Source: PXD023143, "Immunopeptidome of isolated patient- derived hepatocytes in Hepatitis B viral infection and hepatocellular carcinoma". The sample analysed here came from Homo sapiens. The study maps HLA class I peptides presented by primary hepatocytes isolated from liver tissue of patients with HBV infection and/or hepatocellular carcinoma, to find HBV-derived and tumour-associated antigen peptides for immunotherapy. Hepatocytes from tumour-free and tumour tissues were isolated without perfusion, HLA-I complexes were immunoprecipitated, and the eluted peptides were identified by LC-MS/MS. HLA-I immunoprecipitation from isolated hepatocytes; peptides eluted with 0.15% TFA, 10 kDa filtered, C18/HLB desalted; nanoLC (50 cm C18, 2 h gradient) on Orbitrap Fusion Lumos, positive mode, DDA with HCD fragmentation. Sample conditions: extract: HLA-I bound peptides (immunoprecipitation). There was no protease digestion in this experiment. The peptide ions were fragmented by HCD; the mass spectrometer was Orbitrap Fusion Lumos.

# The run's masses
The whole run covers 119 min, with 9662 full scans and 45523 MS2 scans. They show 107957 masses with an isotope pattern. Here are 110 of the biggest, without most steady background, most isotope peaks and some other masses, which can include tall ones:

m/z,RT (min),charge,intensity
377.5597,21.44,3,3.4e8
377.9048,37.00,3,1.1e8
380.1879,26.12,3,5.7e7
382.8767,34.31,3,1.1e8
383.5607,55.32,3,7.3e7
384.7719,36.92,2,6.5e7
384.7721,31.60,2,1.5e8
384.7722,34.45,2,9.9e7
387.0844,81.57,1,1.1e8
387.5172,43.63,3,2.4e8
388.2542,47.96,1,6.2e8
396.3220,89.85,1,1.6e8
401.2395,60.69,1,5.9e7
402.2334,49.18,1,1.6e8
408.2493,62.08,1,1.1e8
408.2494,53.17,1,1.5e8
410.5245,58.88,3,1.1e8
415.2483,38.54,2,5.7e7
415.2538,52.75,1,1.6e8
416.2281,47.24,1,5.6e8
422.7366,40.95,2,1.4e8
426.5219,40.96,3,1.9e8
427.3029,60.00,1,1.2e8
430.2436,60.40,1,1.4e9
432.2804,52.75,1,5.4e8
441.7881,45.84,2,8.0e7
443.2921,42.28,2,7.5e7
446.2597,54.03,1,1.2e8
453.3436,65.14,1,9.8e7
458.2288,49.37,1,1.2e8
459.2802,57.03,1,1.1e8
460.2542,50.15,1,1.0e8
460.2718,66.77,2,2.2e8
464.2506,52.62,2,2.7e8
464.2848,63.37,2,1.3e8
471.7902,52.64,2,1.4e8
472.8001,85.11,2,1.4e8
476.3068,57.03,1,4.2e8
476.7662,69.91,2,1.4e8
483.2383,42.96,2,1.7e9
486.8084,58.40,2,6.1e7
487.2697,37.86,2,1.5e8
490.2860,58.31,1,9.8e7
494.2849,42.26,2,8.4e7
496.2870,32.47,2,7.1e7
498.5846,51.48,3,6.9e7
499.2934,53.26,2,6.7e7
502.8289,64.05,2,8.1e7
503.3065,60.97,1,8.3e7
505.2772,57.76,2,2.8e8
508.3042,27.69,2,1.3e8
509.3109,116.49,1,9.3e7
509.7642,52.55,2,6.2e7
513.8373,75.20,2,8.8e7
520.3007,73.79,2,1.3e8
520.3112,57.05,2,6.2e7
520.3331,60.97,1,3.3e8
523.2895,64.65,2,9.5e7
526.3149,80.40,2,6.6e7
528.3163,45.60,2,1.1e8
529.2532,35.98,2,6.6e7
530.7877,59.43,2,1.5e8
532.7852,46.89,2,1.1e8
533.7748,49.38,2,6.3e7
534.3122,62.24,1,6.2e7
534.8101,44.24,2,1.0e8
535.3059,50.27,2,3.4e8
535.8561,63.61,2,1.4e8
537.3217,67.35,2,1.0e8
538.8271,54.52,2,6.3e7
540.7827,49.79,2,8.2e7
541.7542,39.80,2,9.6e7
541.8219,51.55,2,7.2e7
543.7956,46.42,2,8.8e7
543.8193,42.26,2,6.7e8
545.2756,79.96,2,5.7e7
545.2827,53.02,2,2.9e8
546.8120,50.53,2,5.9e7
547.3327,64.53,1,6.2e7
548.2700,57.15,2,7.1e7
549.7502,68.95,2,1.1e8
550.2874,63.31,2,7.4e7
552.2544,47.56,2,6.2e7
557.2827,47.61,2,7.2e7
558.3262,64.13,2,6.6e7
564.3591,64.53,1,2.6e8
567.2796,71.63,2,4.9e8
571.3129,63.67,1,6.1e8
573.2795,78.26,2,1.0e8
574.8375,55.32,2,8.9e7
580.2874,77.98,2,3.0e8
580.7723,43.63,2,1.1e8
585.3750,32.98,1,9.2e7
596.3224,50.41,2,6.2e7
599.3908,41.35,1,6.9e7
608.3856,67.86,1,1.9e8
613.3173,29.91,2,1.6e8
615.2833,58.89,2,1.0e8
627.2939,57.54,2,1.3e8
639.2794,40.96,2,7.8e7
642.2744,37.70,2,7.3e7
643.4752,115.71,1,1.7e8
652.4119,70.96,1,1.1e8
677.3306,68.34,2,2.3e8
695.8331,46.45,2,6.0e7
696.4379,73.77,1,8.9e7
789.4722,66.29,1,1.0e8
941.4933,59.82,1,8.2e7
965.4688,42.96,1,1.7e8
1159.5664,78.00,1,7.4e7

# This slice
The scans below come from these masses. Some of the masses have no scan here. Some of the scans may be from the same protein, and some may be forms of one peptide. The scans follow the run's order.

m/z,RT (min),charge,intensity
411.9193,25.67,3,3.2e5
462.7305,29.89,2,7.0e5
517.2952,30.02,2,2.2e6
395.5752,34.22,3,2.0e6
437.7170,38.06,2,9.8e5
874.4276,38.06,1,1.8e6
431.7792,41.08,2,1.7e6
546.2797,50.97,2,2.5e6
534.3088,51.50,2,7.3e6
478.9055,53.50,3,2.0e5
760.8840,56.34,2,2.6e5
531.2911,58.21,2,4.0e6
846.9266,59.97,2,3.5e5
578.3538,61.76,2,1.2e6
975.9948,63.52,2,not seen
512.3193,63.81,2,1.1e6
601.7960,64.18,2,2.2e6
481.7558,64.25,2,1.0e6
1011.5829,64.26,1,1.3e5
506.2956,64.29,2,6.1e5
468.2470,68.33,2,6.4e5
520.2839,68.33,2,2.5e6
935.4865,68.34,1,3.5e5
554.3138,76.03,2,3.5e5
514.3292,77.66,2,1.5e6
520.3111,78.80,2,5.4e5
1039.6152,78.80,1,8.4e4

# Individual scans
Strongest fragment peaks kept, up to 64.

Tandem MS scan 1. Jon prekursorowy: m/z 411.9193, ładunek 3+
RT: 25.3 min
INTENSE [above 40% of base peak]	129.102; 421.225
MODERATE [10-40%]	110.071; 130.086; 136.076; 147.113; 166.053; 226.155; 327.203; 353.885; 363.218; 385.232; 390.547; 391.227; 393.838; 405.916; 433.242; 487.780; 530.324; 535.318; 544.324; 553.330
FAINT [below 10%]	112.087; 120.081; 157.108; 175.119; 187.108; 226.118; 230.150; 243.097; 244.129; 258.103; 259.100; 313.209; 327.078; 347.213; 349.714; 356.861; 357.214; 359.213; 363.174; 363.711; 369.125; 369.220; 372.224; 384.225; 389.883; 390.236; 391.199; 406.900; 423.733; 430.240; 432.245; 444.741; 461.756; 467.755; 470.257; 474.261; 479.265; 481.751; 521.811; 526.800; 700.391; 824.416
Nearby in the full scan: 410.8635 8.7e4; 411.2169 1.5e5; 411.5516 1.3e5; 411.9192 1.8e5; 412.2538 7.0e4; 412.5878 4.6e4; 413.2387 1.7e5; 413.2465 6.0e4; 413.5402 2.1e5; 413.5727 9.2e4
Top candidate: RRFEKEKLK
How sure: 98%
Explained peaks:
- imm(R-NH3), 112.087
- imm(F), 120.081
- y1-H2O, 129.102
- y1-NH3, 130.086
- y1, 147.113
- b2^2, 157.108
- b2, 313.209
- b5^2, 359.213
- parent-H2O^3, 405.916
- b6^2, 423.733
- b7-NH3^2, 479.265
- b7^2, 487.780
- y8-H2O^2, 530.324
- b8-H2O^2, 535.318
- b8^2, 544.324
- b5-NH3, 700.391

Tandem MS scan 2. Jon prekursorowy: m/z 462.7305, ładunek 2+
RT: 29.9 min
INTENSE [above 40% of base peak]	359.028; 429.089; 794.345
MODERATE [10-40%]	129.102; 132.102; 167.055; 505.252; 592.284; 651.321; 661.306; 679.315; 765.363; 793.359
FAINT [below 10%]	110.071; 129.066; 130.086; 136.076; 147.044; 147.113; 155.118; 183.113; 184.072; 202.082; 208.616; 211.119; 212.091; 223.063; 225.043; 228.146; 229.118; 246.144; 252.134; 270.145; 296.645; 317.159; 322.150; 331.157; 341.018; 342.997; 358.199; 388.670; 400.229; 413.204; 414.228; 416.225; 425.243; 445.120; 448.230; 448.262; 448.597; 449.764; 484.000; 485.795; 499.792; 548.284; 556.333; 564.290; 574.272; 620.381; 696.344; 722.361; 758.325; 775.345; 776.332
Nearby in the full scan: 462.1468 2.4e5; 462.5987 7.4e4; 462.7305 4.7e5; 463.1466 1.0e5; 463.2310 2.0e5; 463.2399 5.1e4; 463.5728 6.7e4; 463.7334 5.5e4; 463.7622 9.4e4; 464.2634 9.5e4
Top candidate: ARYGGSSNI
How sure: 99%
Explained peaks:
- y1, 132.102
- imm(Y), 136.076
- GGS-H2O internal, 184.072
- GGS internal, 202.082
- b2-NH3, 211.119
- b2, 228.146
- y2-NH3, 229.118
- y2, 246.144
- b6^2, 296.645
- b7-H2O^2, 331.157
- b8-NH3^2, 388.670
- b4, 448.230
- b5, 505.252
- a6, 564.290
- b6-H2O, 574.272
- b6, 592.284
- a7, 651.321
- b7-H2O, 661.306
- b7, 679.315
- a8, 765.363
- b8-H2O, 775.345
- b8-NH3, 776.332
- b8, 793.359

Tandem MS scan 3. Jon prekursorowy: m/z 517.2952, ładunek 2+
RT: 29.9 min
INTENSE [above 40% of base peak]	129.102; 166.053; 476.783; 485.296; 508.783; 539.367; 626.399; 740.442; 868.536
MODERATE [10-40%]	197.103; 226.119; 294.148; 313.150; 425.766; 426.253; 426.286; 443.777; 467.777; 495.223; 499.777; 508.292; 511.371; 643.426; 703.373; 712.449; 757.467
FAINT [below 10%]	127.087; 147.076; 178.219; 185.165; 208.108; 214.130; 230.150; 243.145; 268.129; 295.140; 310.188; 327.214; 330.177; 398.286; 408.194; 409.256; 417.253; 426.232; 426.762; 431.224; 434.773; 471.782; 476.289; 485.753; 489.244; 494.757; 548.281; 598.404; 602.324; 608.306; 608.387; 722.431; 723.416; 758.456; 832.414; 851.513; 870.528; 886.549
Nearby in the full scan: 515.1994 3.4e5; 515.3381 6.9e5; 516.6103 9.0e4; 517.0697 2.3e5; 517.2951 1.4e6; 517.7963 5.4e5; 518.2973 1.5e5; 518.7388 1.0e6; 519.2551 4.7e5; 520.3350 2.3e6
Top candidate: GRLVLSNKM[+15.9949]
How sure: 99%
Explained peaks:
- y1, 166.053
- b2-NH3, 197.103
- b2, 214.130
- y2-CH4SO, 230.150
- NK internal, 243.145
- y2, 294.148
- b3-NH3, 310.188
- b3, 327.214
- SNK internal, 330.177
- a4, 398.286
- y3, 408.194
- b4-NH3, 409.256
- b8-H2O^2, 425.766
- b4, 426.286
- y4-CH4SO, 431.224
- b8^2, 434.773
- parent-CH4SO^2, 485.296
- y4, 495.223
- parent-H2O^2, 508.292
- parent-NH3^2, 508.783
- a5, 511.371
- b5, 539.367
- a6, 598.404
- y5, 608.306
- b6-H2O, 608.387
- b6, 626.399
- a7, 712.449
- b7-H2O, 722.431
- b7-NH3, 723.416
- b7, 740.442
- b8-NH3, 851.513
- b8, 868.536

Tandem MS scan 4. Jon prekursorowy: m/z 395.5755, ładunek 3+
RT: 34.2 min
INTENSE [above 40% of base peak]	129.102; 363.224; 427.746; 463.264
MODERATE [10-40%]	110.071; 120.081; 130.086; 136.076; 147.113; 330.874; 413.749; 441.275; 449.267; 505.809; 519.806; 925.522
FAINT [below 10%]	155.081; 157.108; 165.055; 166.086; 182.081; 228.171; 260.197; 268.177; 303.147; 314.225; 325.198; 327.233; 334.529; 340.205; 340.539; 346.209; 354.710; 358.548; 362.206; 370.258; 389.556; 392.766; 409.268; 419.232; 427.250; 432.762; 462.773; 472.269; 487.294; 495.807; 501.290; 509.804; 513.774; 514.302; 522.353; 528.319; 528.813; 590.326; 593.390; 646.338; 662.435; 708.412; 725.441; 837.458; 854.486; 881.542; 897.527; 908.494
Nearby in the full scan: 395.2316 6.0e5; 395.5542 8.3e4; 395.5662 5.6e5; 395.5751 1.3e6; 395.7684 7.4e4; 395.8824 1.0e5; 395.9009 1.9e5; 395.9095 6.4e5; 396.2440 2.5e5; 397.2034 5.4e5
Top candidate: RRILADEALK
How sure: 99%
Explained peaks:
- y1-H2O, 129.102
- y1-NH3, 130.086
- y1, 147.113
- b2^2, 157.108
- y2, 260.197
- b6-NH3^2, 354.710
- b6^2, 363.224
- b3-NH3, 409.268
- b7-NH3^2, 419.232
- b7^2, 427.746
- b8^2, 463.264
- b9^2, 519.806
- b4-NH3, 522.353
- b5-NH3, 593.390
- y6, 646.338
- b6-NH3, 708.412
- b6, 725.441
- b7-NH3, 837.458
- b7, 854.486
- a8, 897.527
- b8-NH3, 908.494
- b8, 925.522

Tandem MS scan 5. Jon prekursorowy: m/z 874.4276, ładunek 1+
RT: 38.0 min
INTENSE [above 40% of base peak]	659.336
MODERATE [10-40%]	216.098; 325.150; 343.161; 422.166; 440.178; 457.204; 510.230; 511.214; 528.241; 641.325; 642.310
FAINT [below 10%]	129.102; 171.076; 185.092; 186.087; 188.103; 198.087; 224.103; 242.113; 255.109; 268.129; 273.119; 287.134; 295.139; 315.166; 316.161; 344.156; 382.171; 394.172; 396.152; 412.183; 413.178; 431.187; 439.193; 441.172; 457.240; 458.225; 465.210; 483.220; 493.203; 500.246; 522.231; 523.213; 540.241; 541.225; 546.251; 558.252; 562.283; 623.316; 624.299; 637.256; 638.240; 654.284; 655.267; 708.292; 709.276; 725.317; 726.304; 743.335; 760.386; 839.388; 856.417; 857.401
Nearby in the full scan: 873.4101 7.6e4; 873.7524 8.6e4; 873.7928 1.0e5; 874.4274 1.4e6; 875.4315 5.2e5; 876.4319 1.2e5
Top candidate: NTPSGTNAL
How sure: 99%
Explained peaks:
- PS internal, 185.092
- NA internal, 186.087
- a2, 188.103
- b2, 216.098
- PSG-H2O internal, 224.103
- PSG internal, 242.113
- GTN-H2O internal, 255.109
- GTN internal, 273.119
- TNA internal, 287.134
- TPSG internal, 343.161
- GTNA internal, 344.156
- b4-H2O, 382.171
- b5-H2O, 439.193
- b5-NH3, 440.178
- b5, 457.204
- y5-H2O, 457.240
- y5-NH3, 458.225
- PSGTNA internal, 528.241
- b6-H2O, 540.241
- b6-NH3, 541.225
- b6, 558.252
- y6, 562.283
- y7-H2O, 641.325
- y7-NH3, 642.310
- b7-H2O, 654.284
- b7-NH3, 655.267
- y7, 659.336
- b8-H2O, 725.317
- b8-NH3, 726.304
- b8, 743.335
- y8, 760.386
- parent-H2O, 856.417
- parent-NH3, 857.401

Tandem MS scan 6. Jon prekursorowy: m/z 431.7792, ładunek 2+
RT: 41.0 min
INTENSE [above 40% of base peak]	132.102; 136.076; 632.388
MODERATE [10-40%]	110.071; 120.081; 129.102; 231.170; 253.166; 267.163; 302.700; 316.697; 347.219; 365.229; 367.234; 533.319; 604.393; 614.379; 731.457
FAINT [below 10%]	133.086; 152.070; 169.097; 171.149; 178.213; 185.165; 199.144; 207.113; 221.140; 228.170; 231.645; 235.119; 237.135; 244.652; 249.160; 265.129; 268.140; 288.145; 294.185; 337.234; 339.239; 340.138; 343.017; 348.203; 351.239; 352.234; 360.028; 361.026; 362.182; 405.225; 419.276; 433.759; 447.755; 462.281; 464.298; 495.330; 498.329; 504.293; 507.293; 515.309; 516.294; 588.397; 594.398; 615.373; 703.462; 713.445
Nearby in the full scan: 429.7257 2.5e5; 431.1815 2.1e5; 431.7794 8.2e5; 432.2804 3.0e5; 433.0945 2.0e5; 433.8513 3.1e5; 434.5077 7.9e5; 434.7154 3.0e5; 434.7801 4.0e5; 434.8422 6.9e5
Top candidate: KVHPAVVI
How sure: 99%
Explained peaks:
- imm(H), 110.071
- y1, 132.102
- PA internal, 169.097
- VV-CO internal, 171.149
- VV internal, 199.144
- b2, 228.170
- y2, 231.170
- b4^2, 231.645
- HP internal, 235.119
- VH internal, 237.135
- b5^2, 267.163
- b6^2, 316.697
- a3, 337.234
- b3-H2O, 347.219
- b3-NH3, 348.203
- b3, 365.229
- PAVV internal, 367.234
- VHPA internal, 405.225
- b4, 462.281
- y5, 498.329
- b5-H2O, 515.309
- b5-NH3, 516.294
- b5, 533.319
- a6, 604.393
- b6-H2O, 614.379
- b6, 632.388
- a7, 703.462
- b7-H2O, 713.445
- b7, 731.457

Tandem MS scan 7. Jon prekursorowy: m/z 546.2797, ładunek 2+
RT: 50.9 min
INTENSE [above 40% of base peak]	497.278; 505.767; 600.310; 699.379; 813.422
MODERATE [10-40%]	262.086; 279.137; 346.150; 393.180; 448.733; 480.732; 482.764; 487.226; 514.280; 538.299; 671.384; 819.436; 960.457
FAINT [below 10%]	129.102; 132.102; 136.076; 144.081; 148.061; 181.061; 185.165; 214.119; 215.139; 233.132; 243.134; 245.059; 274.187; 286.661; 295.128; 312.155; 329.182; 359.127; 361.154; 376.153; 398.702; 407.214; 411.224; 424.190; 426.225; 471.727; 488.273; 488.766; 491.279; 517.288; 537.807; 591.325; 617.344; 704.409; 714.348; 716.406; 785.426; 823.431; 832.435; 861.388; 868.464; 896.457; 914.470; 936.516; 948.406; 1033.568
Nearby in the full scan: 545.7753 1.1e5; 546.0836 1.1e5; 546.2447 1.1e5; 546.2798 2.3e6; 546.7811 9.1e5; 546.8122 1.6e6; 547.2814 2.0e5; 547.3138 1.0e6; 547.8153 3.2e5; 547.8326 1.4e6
Top candidate: TRNDIVNM[+15.9949]L
How sure: 99%
Explained peaks:
- y1, 132.102
- y2-CH4SO, 215.139
- y2, 279.137
- y3-CH4SO, 329.182
- VNM[+15.9949] internal, 361.154
- y3-NH3, 376.153
- y3, 393.180
- b7-NH3^2, 398.702
- b7^2, 407.214
- b8-H2O^2, 471.727
- b8^2, 480.732
- b4, 487.226
- parent-CH4SO^2, 514.280
- b5, 600.310
- a6, 671.384
- b6, 699.379
- a7, 785.426
- b7, 813.422
- b8-CH4SO, 896.457
- b8, 960.457
Probable co-eluting peptide: RLASYLDRV (2+), giving y2 274.187, b5 591.325, b6 704.409, b7 819.436, y7 823.431, y8 936.516

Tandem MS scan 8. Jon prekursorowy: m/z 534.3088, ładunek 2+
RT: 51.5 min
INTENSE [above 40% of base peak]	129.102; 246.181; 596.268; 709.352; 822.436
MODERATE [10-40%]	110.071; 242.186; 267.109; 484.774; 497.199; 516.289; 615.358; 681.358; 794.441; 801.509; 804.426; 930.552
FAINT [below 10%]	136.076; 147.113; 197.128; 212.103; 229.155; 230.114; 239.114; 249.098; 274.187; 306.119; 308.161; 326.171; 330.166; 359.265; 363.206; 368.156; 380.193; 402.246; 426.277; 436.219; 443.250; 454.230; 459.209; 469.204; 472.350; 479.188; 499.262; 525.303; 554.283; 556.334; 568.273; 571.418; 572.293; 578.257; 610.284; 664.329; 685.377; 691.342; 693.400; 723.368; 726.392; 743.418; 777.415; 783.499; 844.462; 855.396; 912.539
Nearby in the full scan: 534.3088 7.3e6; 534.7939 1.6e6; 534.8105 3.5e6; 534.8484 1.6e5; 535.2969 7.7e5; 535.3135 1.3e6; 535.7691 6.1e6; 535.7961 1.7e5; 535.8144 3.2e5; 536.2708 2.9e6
Top candidate: HETEVLLKV
How sure: 99%
Explained peaks:
- imm(H), 110.071
- y2-NH3, 229.155
- a2, 239.114
- LK internal, 242.186
- y2, 246.181
- b2, 267.109
- TEV internal, 330.166
- y3, 359.265
- b3, 368.156
- TEVL internal, 443.250
- ETEV internal, 459.209
- a4, 469.204
- y4, 472.350
- b4-H2O, 479.188
- b4, 497.199
- parent-H2O^2, 525.303
- a5, 568.273
- y5, 571.418
- b5-H2O, 578.257
- b5, 596.268
- a6, 681.358
- b6-H2O, 691.342
- b6, 709.352
- y7-H2O, 783.499
- a7, 794.441
- y7, 801.509
- b7-H2O, 804.426
- b7, 822.436
- y8-H2O, 912.539
- y8, 930.552

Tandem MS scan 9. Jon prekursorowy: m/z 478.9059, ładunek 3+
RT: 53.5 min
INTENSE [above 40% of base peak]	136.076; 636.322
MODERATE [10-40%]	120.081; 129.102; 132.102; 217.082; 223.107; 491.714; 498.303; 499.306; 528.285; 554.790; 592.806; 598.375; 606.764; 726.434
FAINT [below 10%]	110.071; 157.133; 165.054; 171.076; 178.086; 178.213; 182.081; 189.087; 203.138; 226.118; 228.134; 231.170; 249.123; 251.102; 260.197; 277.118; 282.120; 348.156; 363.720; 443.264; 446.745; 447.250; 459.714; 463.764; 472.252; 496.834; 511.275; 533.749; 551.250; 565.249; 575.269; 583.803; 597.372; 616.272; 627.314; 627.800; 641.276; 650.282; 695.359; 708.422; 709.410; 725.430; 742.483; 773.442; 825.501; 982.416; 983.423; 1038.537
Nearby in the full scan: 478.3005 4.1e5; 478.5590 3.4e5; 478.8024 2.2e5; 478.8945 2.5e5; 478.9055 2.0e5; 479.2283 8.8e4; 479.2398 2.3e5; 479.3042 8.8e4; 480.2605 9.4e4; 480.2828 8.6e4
Top candidate: YSEETLRARFY
How sure: 99%
Explained peaks:
- imm(F), 120.081
- imm(Y), 136.076
- y1, 182.081
- SE-CO internal, 189.087
- SE internal, 217.082
- a2, 223.107
- b2, 251.102
- y7^2, 463.764
- y8^2, 528.285
- y9-H2O^2, 583.803
- y9^2, 592.806
- b10^2, 627.314
- y10^2, 636.322
- y5-NH3, 695.359
- y8-NH3, 1038.537

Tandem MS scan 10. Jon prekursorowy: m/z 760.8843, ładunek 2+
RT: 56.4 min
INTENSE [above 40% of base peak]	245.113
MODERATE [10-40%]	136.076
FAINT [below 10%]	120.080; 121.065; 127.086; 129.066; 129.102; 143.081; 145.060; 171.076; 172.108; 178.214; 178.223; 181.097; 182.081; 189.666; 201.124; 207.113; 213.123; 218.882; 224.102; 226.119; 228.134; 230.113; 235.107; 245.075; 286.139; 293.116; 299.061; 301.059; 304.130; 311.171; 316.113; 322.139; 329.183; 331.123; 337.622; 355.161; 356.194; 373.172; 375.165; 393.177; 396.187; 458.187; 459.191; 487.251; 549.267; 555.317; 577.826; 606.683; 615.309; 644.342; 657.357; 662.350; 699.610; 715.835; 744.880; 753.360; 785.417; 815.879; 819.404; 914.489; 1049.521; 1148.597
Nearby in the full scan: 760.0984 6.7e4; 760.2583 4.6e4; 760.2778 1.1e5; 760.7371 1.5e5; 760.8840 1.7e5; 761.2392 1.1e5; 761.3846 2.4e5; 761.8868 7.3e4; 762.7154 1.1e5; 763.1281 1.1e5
Top candidate: YASAVGIGTTQVQPE
How sure: 99%
Explained peaks:
- imm(Y), 136.076
- a2, 207.113
- QP internal, 226.119
- QV internal, 228.134
- TQ internal, 230.113
- b2, 235.107
- y2, 245.113
- b3-H2O, 304.130
- TQV-H2O internal, 311.171
- b3, 322.139
- TQV internal, 329.183
- y3-H2O, 355.161
- QVQ internal, 356.194
- y3, 373.172
- b4-H2O, 375.165
- b4, 393.177
- b6, 549.267
- b7-H2O, 644.342
- b7, 662.350
- b11, 1049.521
- b12, 1148.597

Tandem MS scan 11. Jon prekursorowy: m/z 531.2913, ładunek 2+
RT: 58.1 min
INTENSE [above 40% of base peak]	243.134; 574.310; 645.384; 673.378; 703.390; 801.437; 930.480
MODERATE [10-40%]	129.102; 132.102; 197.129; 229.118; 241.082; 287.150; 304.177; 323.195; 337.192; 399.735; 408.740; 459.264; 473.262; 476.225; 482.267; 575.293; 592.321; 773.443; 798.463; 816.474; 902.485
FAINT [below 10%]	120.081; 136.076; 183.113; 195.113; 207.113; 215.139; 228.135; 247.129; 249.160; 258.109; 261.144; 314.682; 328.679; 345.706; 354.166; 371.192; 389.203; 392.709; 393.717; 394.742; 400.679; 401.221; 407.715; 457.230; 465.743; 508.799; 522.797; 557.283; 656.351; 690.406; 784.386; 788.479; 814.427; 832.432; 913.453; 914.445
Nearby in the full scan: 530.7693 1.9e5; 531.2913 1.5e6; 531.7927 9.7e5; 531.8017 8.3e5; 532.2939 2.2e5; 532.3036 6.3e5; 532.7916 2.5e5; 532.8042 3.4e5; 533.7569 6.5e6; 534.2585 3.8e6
Top candidate: FRVGNVQEL
How sure: 90%
Explained peaks:
- imm(F), 120.081
- y1, 132.102
- VQ internal, 228.135
- y2-H2O, 243.134
- QE internal, 258.109
- y2, 261.144
- b2-NH3, 287.150
- b2, 304.177
- b6-NH3^2, 328.679
- b6^2, 337.192
- y3-H2O, 371.192
- y3, 389.203
- b7-NH3^2, 392.709
- b7^2, 401.221
- b8-NH3^2, 457.230
- b8^2, 465.743
- b5-NH3, 557.283
- b5, 574.310
- a6, 645.384
- b6-NH3, 656.351
- b6, 673.378
- a7, 773.443
- b7, 801.437
- a8, 902.485
- b8-NH3, 913.453
- b8, 930.480
Probable co-eluting peptide: GRFDVKIEV (2+), giving y2 247.129, b4 476.225, b5 575.293, b6 703.390, b7 816.474

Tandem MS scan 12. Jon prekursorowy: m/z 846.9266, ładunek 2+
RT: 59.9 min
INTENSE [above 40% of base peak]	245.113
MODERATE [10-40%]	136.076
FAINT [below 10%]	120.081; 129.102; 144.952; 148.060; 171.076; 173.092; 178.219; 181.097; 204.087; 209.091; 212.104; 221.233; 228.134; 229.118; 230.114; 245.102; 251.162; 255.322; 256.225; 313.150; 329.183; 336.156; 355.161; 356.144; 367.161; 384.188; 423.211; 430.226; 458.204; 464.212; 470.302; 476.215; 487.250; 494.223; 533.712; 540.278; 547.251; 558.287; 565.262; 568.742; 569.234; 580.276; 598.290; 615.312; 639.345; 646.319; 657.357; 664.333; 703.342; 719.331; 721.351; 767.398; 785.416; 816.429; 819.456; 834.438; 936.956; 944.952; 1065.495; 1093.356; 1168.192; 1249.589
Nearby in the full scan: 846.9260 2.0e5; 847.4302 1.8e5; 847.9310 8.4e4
Compared with scan 10, this peptide measures about 172.08 Da heavier. The peaks in common include scan 10's y2. Moved by the same mass: that scan's b3 to 494.223 (b5 here), b4 to 565.262 (b6 here), b6 to 721.351 (b8 here), b7 to 834.438 (b9 here).
Top candidate: TAYASAVGIGTTQVQPE
How sure: 99%
Explained peaks:
- imm(Y), 136.076
- y1, 148.060
- b2, 173.092
- TQ-H2O internal, 212.104
- QV internal, 228.134
- TQ internal, 230.114
- y2, 245.113
- TQV internal, 329.183
- b3, 336.156
- y3-H2O, 355.161
- y3-NH3, 356.144
- TTQV internal, 430.226
- b5-H2O, 476.215
- b5, 494.223
- b6-H2O, 547.251
- b6, 565.262
- b7-H2O, 646.319
- b7, 664.333
- b8-H2O, 703.342
- b8, 721.351
- b9-H2O, 816.429
- b9, 834.438

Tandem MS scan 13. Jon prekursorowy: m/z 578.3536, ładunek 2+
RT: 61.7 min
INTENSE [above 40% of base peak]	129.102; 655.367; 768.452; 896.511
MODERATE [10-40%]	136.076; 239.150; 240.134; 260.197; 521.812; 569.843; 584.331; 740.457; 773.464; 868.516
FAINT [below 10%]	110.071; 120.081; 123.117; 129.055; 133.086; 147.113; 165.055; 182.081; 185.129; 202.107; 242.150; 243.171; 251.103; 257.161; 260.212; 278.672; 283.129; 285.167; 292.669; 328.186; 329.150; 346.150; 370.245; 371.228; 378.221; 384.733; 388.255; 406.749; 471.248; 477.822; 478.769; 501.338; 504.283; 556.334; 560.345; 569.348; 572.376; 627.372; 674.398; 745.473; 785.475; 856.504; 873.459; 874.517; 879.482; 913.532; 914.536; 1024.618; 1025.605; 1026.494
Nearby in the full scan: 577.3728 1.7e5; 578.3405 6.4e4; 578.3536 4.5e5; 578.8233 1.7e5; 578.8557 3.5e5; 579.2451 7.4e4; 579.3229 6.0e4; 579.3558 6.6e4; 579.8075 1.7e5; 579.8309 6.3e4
Top candidate: RQWLAIQKL
How sure: 99%
Explained peaks:
- LA internal, 185.129
- IQ internal, 242.150
- y2-NH3, 243.171
- QK internal, 257.161
- y2, 260.197
- b2, 285.167
- b4^2, 292.669
- b5^2, 328.186
- y3-H2O, 370.245
- y3-NH3, 371.228
- b6^2, 384.733
- y3, 388.255
- b3, 471.248
- y4, 501.338
- a4, 556.334
- parent-H2O^2, 569.348
- parent-NH3^2, 569.843
- y5, 572.376
- b4, 584.331
- a5, 627.372
- b5, 655.367
- a6, 740.457
- b6, 768.452
- a7, 868.516
- b7-NH3, 879.482
- b7, 896.511

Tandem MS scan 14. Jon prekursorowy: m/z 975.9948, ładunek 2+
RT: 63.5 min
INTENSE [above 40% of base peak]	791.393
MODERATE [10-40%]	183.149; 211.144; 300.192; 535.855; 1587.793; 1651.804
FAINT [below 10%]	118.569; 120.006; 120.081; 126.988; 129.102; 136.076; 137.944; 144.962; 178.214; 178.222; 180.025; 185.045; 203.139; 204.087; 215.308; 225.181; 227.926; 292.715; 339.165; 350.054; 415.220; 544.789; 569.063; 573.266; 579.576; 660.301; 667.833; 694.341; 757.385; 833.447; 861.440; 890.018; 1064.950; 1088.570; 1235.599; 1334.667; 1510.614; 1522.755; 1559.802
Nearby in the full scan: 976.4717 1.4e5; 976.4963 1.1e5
Top candidate: ARSASSSTINLM[+15.9949]VSTEPLA
How sure: 90%
Explained peaks:
- y2, 203.139
- y3, 300.192
- b11^2, 544.789
- b13^2, 667.833
- a9, 833.447
- b9, 861.440
- b11, 1088.570
- b12, 1235.599
- b13, 1334.667
- b15, 1522.755
- b16-CH4SO, 1587.793
- b16, 1651.804

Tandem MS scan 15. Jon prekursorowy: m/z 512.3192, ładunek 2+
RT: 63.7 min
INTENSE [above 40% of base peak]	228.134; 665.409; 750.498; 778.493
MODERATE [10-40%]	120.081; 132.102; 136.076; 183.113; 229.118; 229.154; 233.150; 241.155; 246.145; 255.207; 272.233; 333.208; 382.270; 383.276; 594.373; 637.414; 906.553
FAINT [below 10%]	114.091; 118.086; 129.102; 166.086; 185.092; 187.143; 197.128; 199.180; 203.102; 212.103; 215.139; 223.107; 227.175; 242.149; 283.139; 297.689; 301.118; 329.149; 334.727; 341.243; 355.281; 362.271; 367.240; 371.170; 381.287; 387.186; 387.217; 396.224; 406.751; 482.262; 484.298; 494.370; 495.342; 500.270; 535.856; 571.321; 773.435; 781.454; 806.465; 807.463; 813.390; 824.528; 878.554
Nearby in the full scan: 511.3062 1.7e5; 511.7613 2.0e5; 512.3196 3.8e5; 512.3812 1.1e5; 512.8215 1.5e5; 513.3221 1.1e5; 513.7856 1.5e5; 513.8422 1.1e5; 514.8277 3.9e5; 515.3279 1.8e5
Top candidate: RLIPNAIQV
How sure: 99%
Explained peaks:
- y1, 118.086
- LI-CO internal, 199.180
- PN internal, 212.103
- LI internal, 227.175
- y2-H2O, 228.134
- y2-NH3, 229.118
- IQ internal, 242.149
- y2, 246.145
- PNA internal, 283.139
- b5^2, 297.689
- b6^2, 333.208
- a3, 355.281
- b3, 383.276
- IPNA internal, 396.224
- b5, 594.373
- a6, 637.414
- b6, 665.409
- a7, 750.498
- b7, 778.493
- a8, 878.554
- b8, 906.553

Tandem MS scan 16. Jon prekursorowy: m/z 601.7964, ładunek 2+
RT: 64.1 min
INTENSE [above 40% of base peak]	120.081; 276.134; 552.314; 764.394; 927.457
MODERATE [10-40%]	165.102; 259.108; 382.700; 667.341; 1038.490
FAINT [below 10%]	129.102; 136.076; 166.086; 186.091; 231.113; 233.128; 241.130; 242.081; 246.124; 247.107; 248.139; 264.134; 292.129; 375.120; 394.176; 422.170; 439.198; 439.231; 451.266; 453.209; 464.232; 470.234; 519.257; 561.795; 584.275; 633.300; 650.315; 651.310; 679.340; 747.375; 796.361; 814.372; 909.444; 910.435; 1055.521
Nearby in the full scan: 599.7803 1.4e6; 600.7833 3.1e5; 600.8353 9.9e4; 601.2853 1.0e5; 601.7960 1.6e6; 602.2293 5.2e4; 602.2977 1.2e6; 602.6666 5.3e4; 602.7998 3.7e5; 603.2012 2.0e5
Top candidate: FQYPDTRYL
How sure: 99%
Explained peaks:
- imm(F), 120.081
- imm(Y), 136.076
- a2, 248.139
- b2-NH3, 259.108
- QY-CO internal, 264.134
- b2, 276.134
- QY internal, 292.129
- y6^2, 382.700
- b3-NH3, 422.170
- b3, 439.198
- y3, 451.266
- y7^2, 464.232
- PDTR internal, 470.234
- y8-H2O^2, 519.257
- y4, 552.314
- PDTRY internal, 633.300
- y5-NH3, 650.315
- y5, 667.341
- y6, 764.394
- y7-H2O, 909.444
- y7-NH3, 910.435
- y7, 927.457
- y8-NH3, 1038.490
- y8, 1055.521

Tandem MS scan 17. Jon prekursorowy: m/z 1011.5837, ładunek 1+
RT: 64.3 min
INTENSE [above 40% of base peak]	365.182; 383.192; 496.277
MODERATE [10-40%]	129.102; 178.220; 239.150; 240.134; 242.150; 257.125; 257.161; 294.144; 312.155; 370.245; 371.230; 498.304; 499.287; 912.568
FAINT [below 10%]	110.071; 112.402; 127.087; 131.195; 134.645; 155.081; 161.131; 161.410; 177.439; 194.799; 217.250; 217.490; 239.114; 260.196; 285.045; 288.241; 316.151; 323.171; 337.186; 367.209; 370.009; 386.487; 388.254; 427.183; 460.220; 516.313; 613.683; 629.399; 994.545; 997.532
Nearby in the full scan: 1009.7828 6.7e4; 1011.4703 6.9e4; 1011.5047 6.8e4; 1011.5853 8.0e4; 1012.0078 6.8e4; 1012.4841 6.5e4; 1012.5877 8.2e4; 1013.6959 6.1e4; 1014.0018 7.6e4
Top candidate: [-17.0265]-QVTALQQKI
How sure: 99%
Explained peaks:
- LQ internal, 242.150
- QQ internal, 257.125
- QK internal, 257.161
- y2, 260.196
- b3, 312.155
- b4-H2O, 365.182
- y3-H2O, 370.245
- b4, 383.192
- y3, 388.254
- b5, 496.277
- y4-H2O, 498.304
- y4-NH3, 499.287
- y4, 516.313
- y5, 629.399

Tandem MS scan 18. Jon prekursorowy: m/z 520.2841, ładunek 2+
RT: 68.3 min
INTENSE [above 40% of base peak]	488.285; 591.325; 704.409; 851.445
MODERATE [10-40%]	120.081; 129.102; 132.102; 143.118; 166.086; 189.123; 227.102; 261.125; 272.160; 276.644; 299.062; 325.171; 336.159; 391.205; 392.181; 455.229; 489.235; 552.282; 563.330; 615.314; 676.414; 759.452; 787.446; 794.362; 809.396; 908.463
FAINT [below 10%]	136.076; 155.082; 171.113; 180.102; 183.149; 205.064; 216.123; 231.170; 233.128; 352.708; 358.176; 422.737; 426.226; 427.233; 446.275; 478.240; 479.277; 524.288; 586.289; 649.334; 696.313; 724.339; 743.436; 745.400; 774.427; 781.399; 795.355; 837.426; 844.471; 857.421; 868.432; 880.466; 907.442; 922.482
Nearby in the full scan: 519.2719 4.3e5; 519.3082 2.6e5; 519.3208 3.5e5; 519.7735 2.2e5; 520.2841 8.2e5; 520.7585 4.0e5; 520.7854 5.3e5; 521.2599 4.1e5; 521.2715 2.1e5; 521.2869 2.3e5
Top candidate: RYASILM[+15.9949]GI
How sure: 99%
Explained peaks:
- y1, 132.102
- imm(Y), 136.076
- y2-H2O, 171.113
- y2, 189.123
- y3-CH4SO, 272.160
- y3, 336.159
- b6^2, 352.708
- b3, 391.205
- b7^2, 426.226
- b4, 478.240
- parent-CH4SO^2, 488.285
- a5, 563.330
- b5, 591.325
- a6, 676.414
- b6, 704.409
- b7-CH4SO, 787.446
- b8-CH4SO, 844.471
- b7, 851.445
- a8, 880.466
- b8, 908.463
Probable co-eluting peptide: PYPPPPPEF (2+), giving y1 166.086, b2 261.125, b3 358.176, y3 392.181, b4 455.229, y4 489.235, b5 552.282, y5 586.289, b6 649.334

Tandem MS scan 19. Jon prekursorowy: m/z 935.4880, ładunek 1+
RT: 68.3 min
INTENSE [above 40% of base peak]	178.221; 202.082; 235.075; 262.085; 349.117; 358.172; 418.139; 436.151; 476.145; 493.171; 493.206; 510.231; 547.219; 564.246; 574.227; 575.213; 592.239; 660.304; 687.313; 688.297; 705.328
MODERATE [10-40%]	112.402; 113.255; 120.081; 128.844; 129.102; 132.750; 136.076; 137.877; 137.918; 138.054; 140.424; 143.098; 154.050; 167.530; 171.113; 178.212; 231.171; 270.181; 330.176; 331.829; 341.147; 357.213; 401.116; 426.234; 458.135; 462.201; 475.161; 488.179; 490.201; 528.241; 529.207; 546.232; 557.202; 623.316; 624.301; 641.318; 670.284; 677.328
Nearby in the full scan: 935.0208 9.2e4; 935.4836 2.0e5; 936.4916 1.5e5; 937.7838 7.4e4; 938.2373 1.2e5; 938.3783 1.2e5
Top candidate: SM[+15.9949]NSGVLLV
How sure: 99%
Explained peaks:
- y2, 231.171
- b2, 235.075
- GVL internal, 270.181
- b3, 349.117
- SGVL internal, 357.213
- NSGV internal, 358.172
- b4-H2O, 418.139
- b4, 436.151
- b5-H2O, 475.161
- b5-NH3, 476.145
- b5, 493.171
- b6-CH4SO, 528.241
- a6, 564.246
- b6-H2O, 574.227
- b6-NH3, 575.213
- b6, 592.239
- a7, 677.328
- b7-H2O, 687.313
- b7-NH3, 688.297
- b7, 705.328

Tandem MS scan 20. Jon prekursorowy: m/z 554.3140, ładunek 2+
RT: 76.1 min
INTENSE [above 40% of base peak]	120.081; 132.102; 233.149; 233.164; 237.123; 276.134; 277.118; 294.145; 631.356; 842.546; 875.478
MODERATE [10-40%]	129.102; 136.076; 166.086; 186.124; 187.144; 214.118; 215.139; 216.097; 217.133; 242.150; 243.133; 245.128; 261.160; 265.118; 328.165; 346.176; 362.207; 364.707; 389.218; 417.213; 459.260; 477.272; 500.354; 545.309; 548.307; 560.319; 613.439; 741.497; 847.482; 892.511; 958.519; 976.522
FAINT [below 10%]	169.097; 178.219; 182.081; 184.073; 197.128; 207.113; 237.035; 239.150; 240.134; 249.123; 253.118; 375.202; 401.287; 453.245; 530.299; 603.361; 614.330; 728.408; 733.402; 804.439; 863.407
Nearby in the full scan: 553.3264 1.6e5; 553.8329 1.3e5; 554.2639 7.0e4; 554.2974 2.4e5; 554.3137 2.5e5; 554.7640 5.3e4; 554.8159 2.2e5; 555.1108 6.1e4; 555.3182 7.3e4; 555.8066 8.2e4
Top candidate: KQFGVAPFTI
How sure: 99%
Explained peaks:
- imm(F), 120.081
- y1, 132.102
- y2-H2O, 215.139
- y2, 233.149
- b2-H2O, 239.150
- b2-NH3, 240.134
- PFT-H2O internal, 328.165
- PFT internal, 346.176
- y3-H2O, 362.207
- b7^2, 364.707
- FGVA internal, 375.202
- APFT internal, 417.213
- y4-H2O, 459.260
- y4, 477.272
- y5-H2O, 530.299
- parent-H2O^2, 545.309
- y5, 548.307
- b5, 560.319
- a6, 603.361
- b6-NH3, 614.330
- b6, 631.356
- b7, 728.408
- a8, 847.482
- b8, 875.478
- b9-H2O, 958.519
- b9, 976.522

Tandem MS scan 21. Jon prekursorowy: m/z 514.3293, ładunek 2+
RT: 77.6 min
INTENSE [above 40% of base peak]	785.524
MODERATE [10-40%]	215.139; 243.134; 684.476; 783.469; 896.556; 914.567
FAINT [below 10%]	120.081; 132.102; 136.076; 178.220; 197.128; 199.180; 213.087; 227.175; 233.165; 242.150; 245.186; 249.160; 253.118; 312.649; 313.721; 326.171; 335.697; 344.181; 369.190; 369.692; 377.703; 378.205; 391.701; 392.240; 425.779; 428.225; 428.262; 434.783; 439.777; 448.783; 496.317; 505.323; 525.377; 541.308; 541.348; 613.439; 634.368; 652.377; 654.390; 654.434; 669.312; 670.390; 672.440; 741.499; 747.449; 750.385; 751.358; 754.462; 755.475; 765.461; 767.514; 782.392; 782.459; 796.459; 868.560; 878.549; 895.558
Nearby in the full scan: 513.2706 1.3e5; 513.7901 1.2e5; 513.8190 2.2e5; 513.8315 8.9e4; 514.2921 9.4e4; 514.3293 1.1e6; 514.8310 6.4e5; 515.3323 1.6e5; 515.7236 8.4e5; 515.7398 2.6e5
Top candidate: LETALRVLL
How sure: 70%
Runners-up: LETALRLVL, 5%; anything else, 25%
Two adjacent residues could be the other way round.
Explained peaks (top candidate):
- y1, 132.102
- a2, 215.139
- y2-H2O, 227.175
- b2, 243.134
- y2, 245.186
- b3-H2O, 326.171
- b3, 344.181
- b7^2, 392.240
- b8-H2O^2, 439.777
- b8^2, 448.783
- parent-H2O^2, 505.323
- y5, 613.439
- y6, 684.476
- a7, 755.475
- b7-H2O, 765.461
- y7-H2O, 767.514
- b7, 783.469
- y7, 785.524
- a8, 868.560
- b8-H2O, 878.549
- b8, 896.556
- y8, 914.567

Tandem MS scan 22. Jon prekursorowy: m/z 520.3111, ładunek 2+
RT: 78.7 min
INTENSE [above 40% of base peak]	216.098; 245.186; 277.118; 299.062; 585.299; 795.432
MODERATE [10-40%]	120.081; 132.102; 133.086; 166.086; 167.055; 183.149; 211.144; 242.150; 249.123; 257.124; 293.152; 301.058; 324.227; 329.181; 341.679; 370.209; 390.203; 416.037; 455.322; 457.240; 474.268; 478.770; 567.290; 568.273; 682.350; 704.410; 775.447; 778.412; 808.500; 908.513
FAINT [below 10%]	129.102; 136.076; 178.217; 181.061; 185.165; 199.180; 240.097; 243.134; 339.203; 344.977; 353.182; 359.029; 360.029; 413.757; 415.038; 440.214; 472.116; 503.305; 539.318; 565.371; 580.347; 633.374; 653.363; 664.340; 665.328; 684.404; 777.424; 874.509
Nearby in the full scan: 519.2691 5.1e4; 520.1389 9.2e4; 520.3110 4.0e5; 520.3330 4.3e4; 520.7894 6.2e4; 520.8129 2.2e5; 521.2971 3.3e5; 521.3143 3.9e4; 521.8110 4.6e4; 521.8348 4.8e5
Top candidate: SQLQQPLLI
How sure: 99%
Explained peaks:
- y1, 132.102
- PL-CO internal, 183.149
- PL internal, 211.144
- b2, 216.098
- QL internal, 242.150
- y2, 245.186
- QQ internal, 257.124
- PLL internal, 324.227
- b3, 329.181
- QPL internal, 339.203
- QLQ internal, 370.209
- b4-NH3, 440.214
- y4, 455.322
- b4, 457.240
- b5-H2O, 567.290
- b5-NH3, 568.273
- b5, 585.299
- b6-H2O, 664.340
- b6-NH3, 665.328
- b6, 682.350
- b7-H2O, 777.424
- b7-NH3, 778.412
- b7, 795.432
- b8, 908.513

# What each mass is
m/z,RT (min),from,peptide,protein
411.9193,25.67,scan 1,RRFEKEKLK,ITGB2
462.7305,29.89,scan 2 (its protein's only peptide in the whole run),ARYGGSSNI,NCOA3 (rests on one peptide)
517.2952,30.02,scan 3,GRLVLSNKM[+15.9949],CUX1
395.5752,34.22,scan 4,RRILADEALK,EHHADH
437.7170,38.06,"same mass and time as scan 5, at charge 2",NTPSGTNAL,CELF1
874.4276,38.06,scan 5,NTPSGTNAL,CELF1
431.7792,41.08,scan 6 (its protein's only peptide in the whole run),KVHPAVVI,RPL23 (rests on one peptide)
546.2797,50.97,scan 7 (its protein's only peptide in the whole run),TRNDIVNM[+15.9949]L,RAB18 (rests on one peptide)
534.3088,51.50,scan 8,HETEVLLKV,JAK2
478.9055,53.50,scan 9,YSEETLRARFY,IMMT
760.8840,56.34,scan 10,YASAVGIGTTQVQPE,IMMT
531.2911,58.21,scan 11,FRVGNVQEL,COL6A3
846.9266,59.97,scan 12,TAYASAVGIGTTQVQPE,IMMT
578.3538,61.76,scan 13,RQWLAIQKL,AATF
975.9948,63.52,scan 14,ARSASSSTINLM[+15.9949]VSTEPLA,COL6A3
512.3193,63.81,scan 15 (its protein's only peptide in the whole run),RLIPNAIQV,GRAMD1B (rests on one peptide)
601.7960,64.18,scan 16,FQYPDTRYL,AATF
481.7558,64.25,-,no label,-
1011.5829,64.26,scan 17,[-17.0265]-QVTALQQKI,SYNE2
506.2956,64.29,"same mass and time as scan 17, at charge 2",[-17.0265]-QVTALQQKI,SYNE2
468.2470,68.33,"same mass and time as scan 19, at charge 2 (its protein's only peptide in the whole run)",SM[+15.9949]NSGVLLV,FGFR1 (rests on one peptide)
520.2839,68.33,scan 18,RYASILM[+15.9949]GI,SLC17A8 (or a close relative)
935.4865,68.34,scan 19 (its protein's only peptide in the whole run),SM[+15.9949]NSGVLLV,FGFR1 (rests on one peptide)
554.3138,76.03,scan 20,KQFGVAPFTI,COL6A3
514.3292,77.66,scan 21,LETALRVLL (uncertain),-
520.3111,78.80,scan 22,SQLQQPLLI,SYNE2
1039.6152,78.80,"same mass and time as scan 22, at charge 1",SQLQQPLLI,SYNE2

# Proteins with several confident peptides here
- Scans 9, 10 and 12: 3 peptides of MICOS complex subunit MIC60 (IMMT, Q16891). These scans cover residues 626-636 and 742-758 of its 758 residues.
- Scans 11, 14 and 20: 3 peptides of Collagen alpha-3(VI) chain (COL6A3, P12111). These scans cover residues 1360-1369, 1797-1805 and 3087-3105 of its 3177 residues.
- Scans 13 and 16: 2 peptides of Protein AATF (AATF, Q9NY61). These scans cover residues 298-306 and 489-497 of its 560 residues.
- Scans 17 and 22: 2 peptides of Nesprin-2 (SYNE2, Q8WXH0). These scans cover residues 3170-3178 and 3870-3878 of its 6885 residues.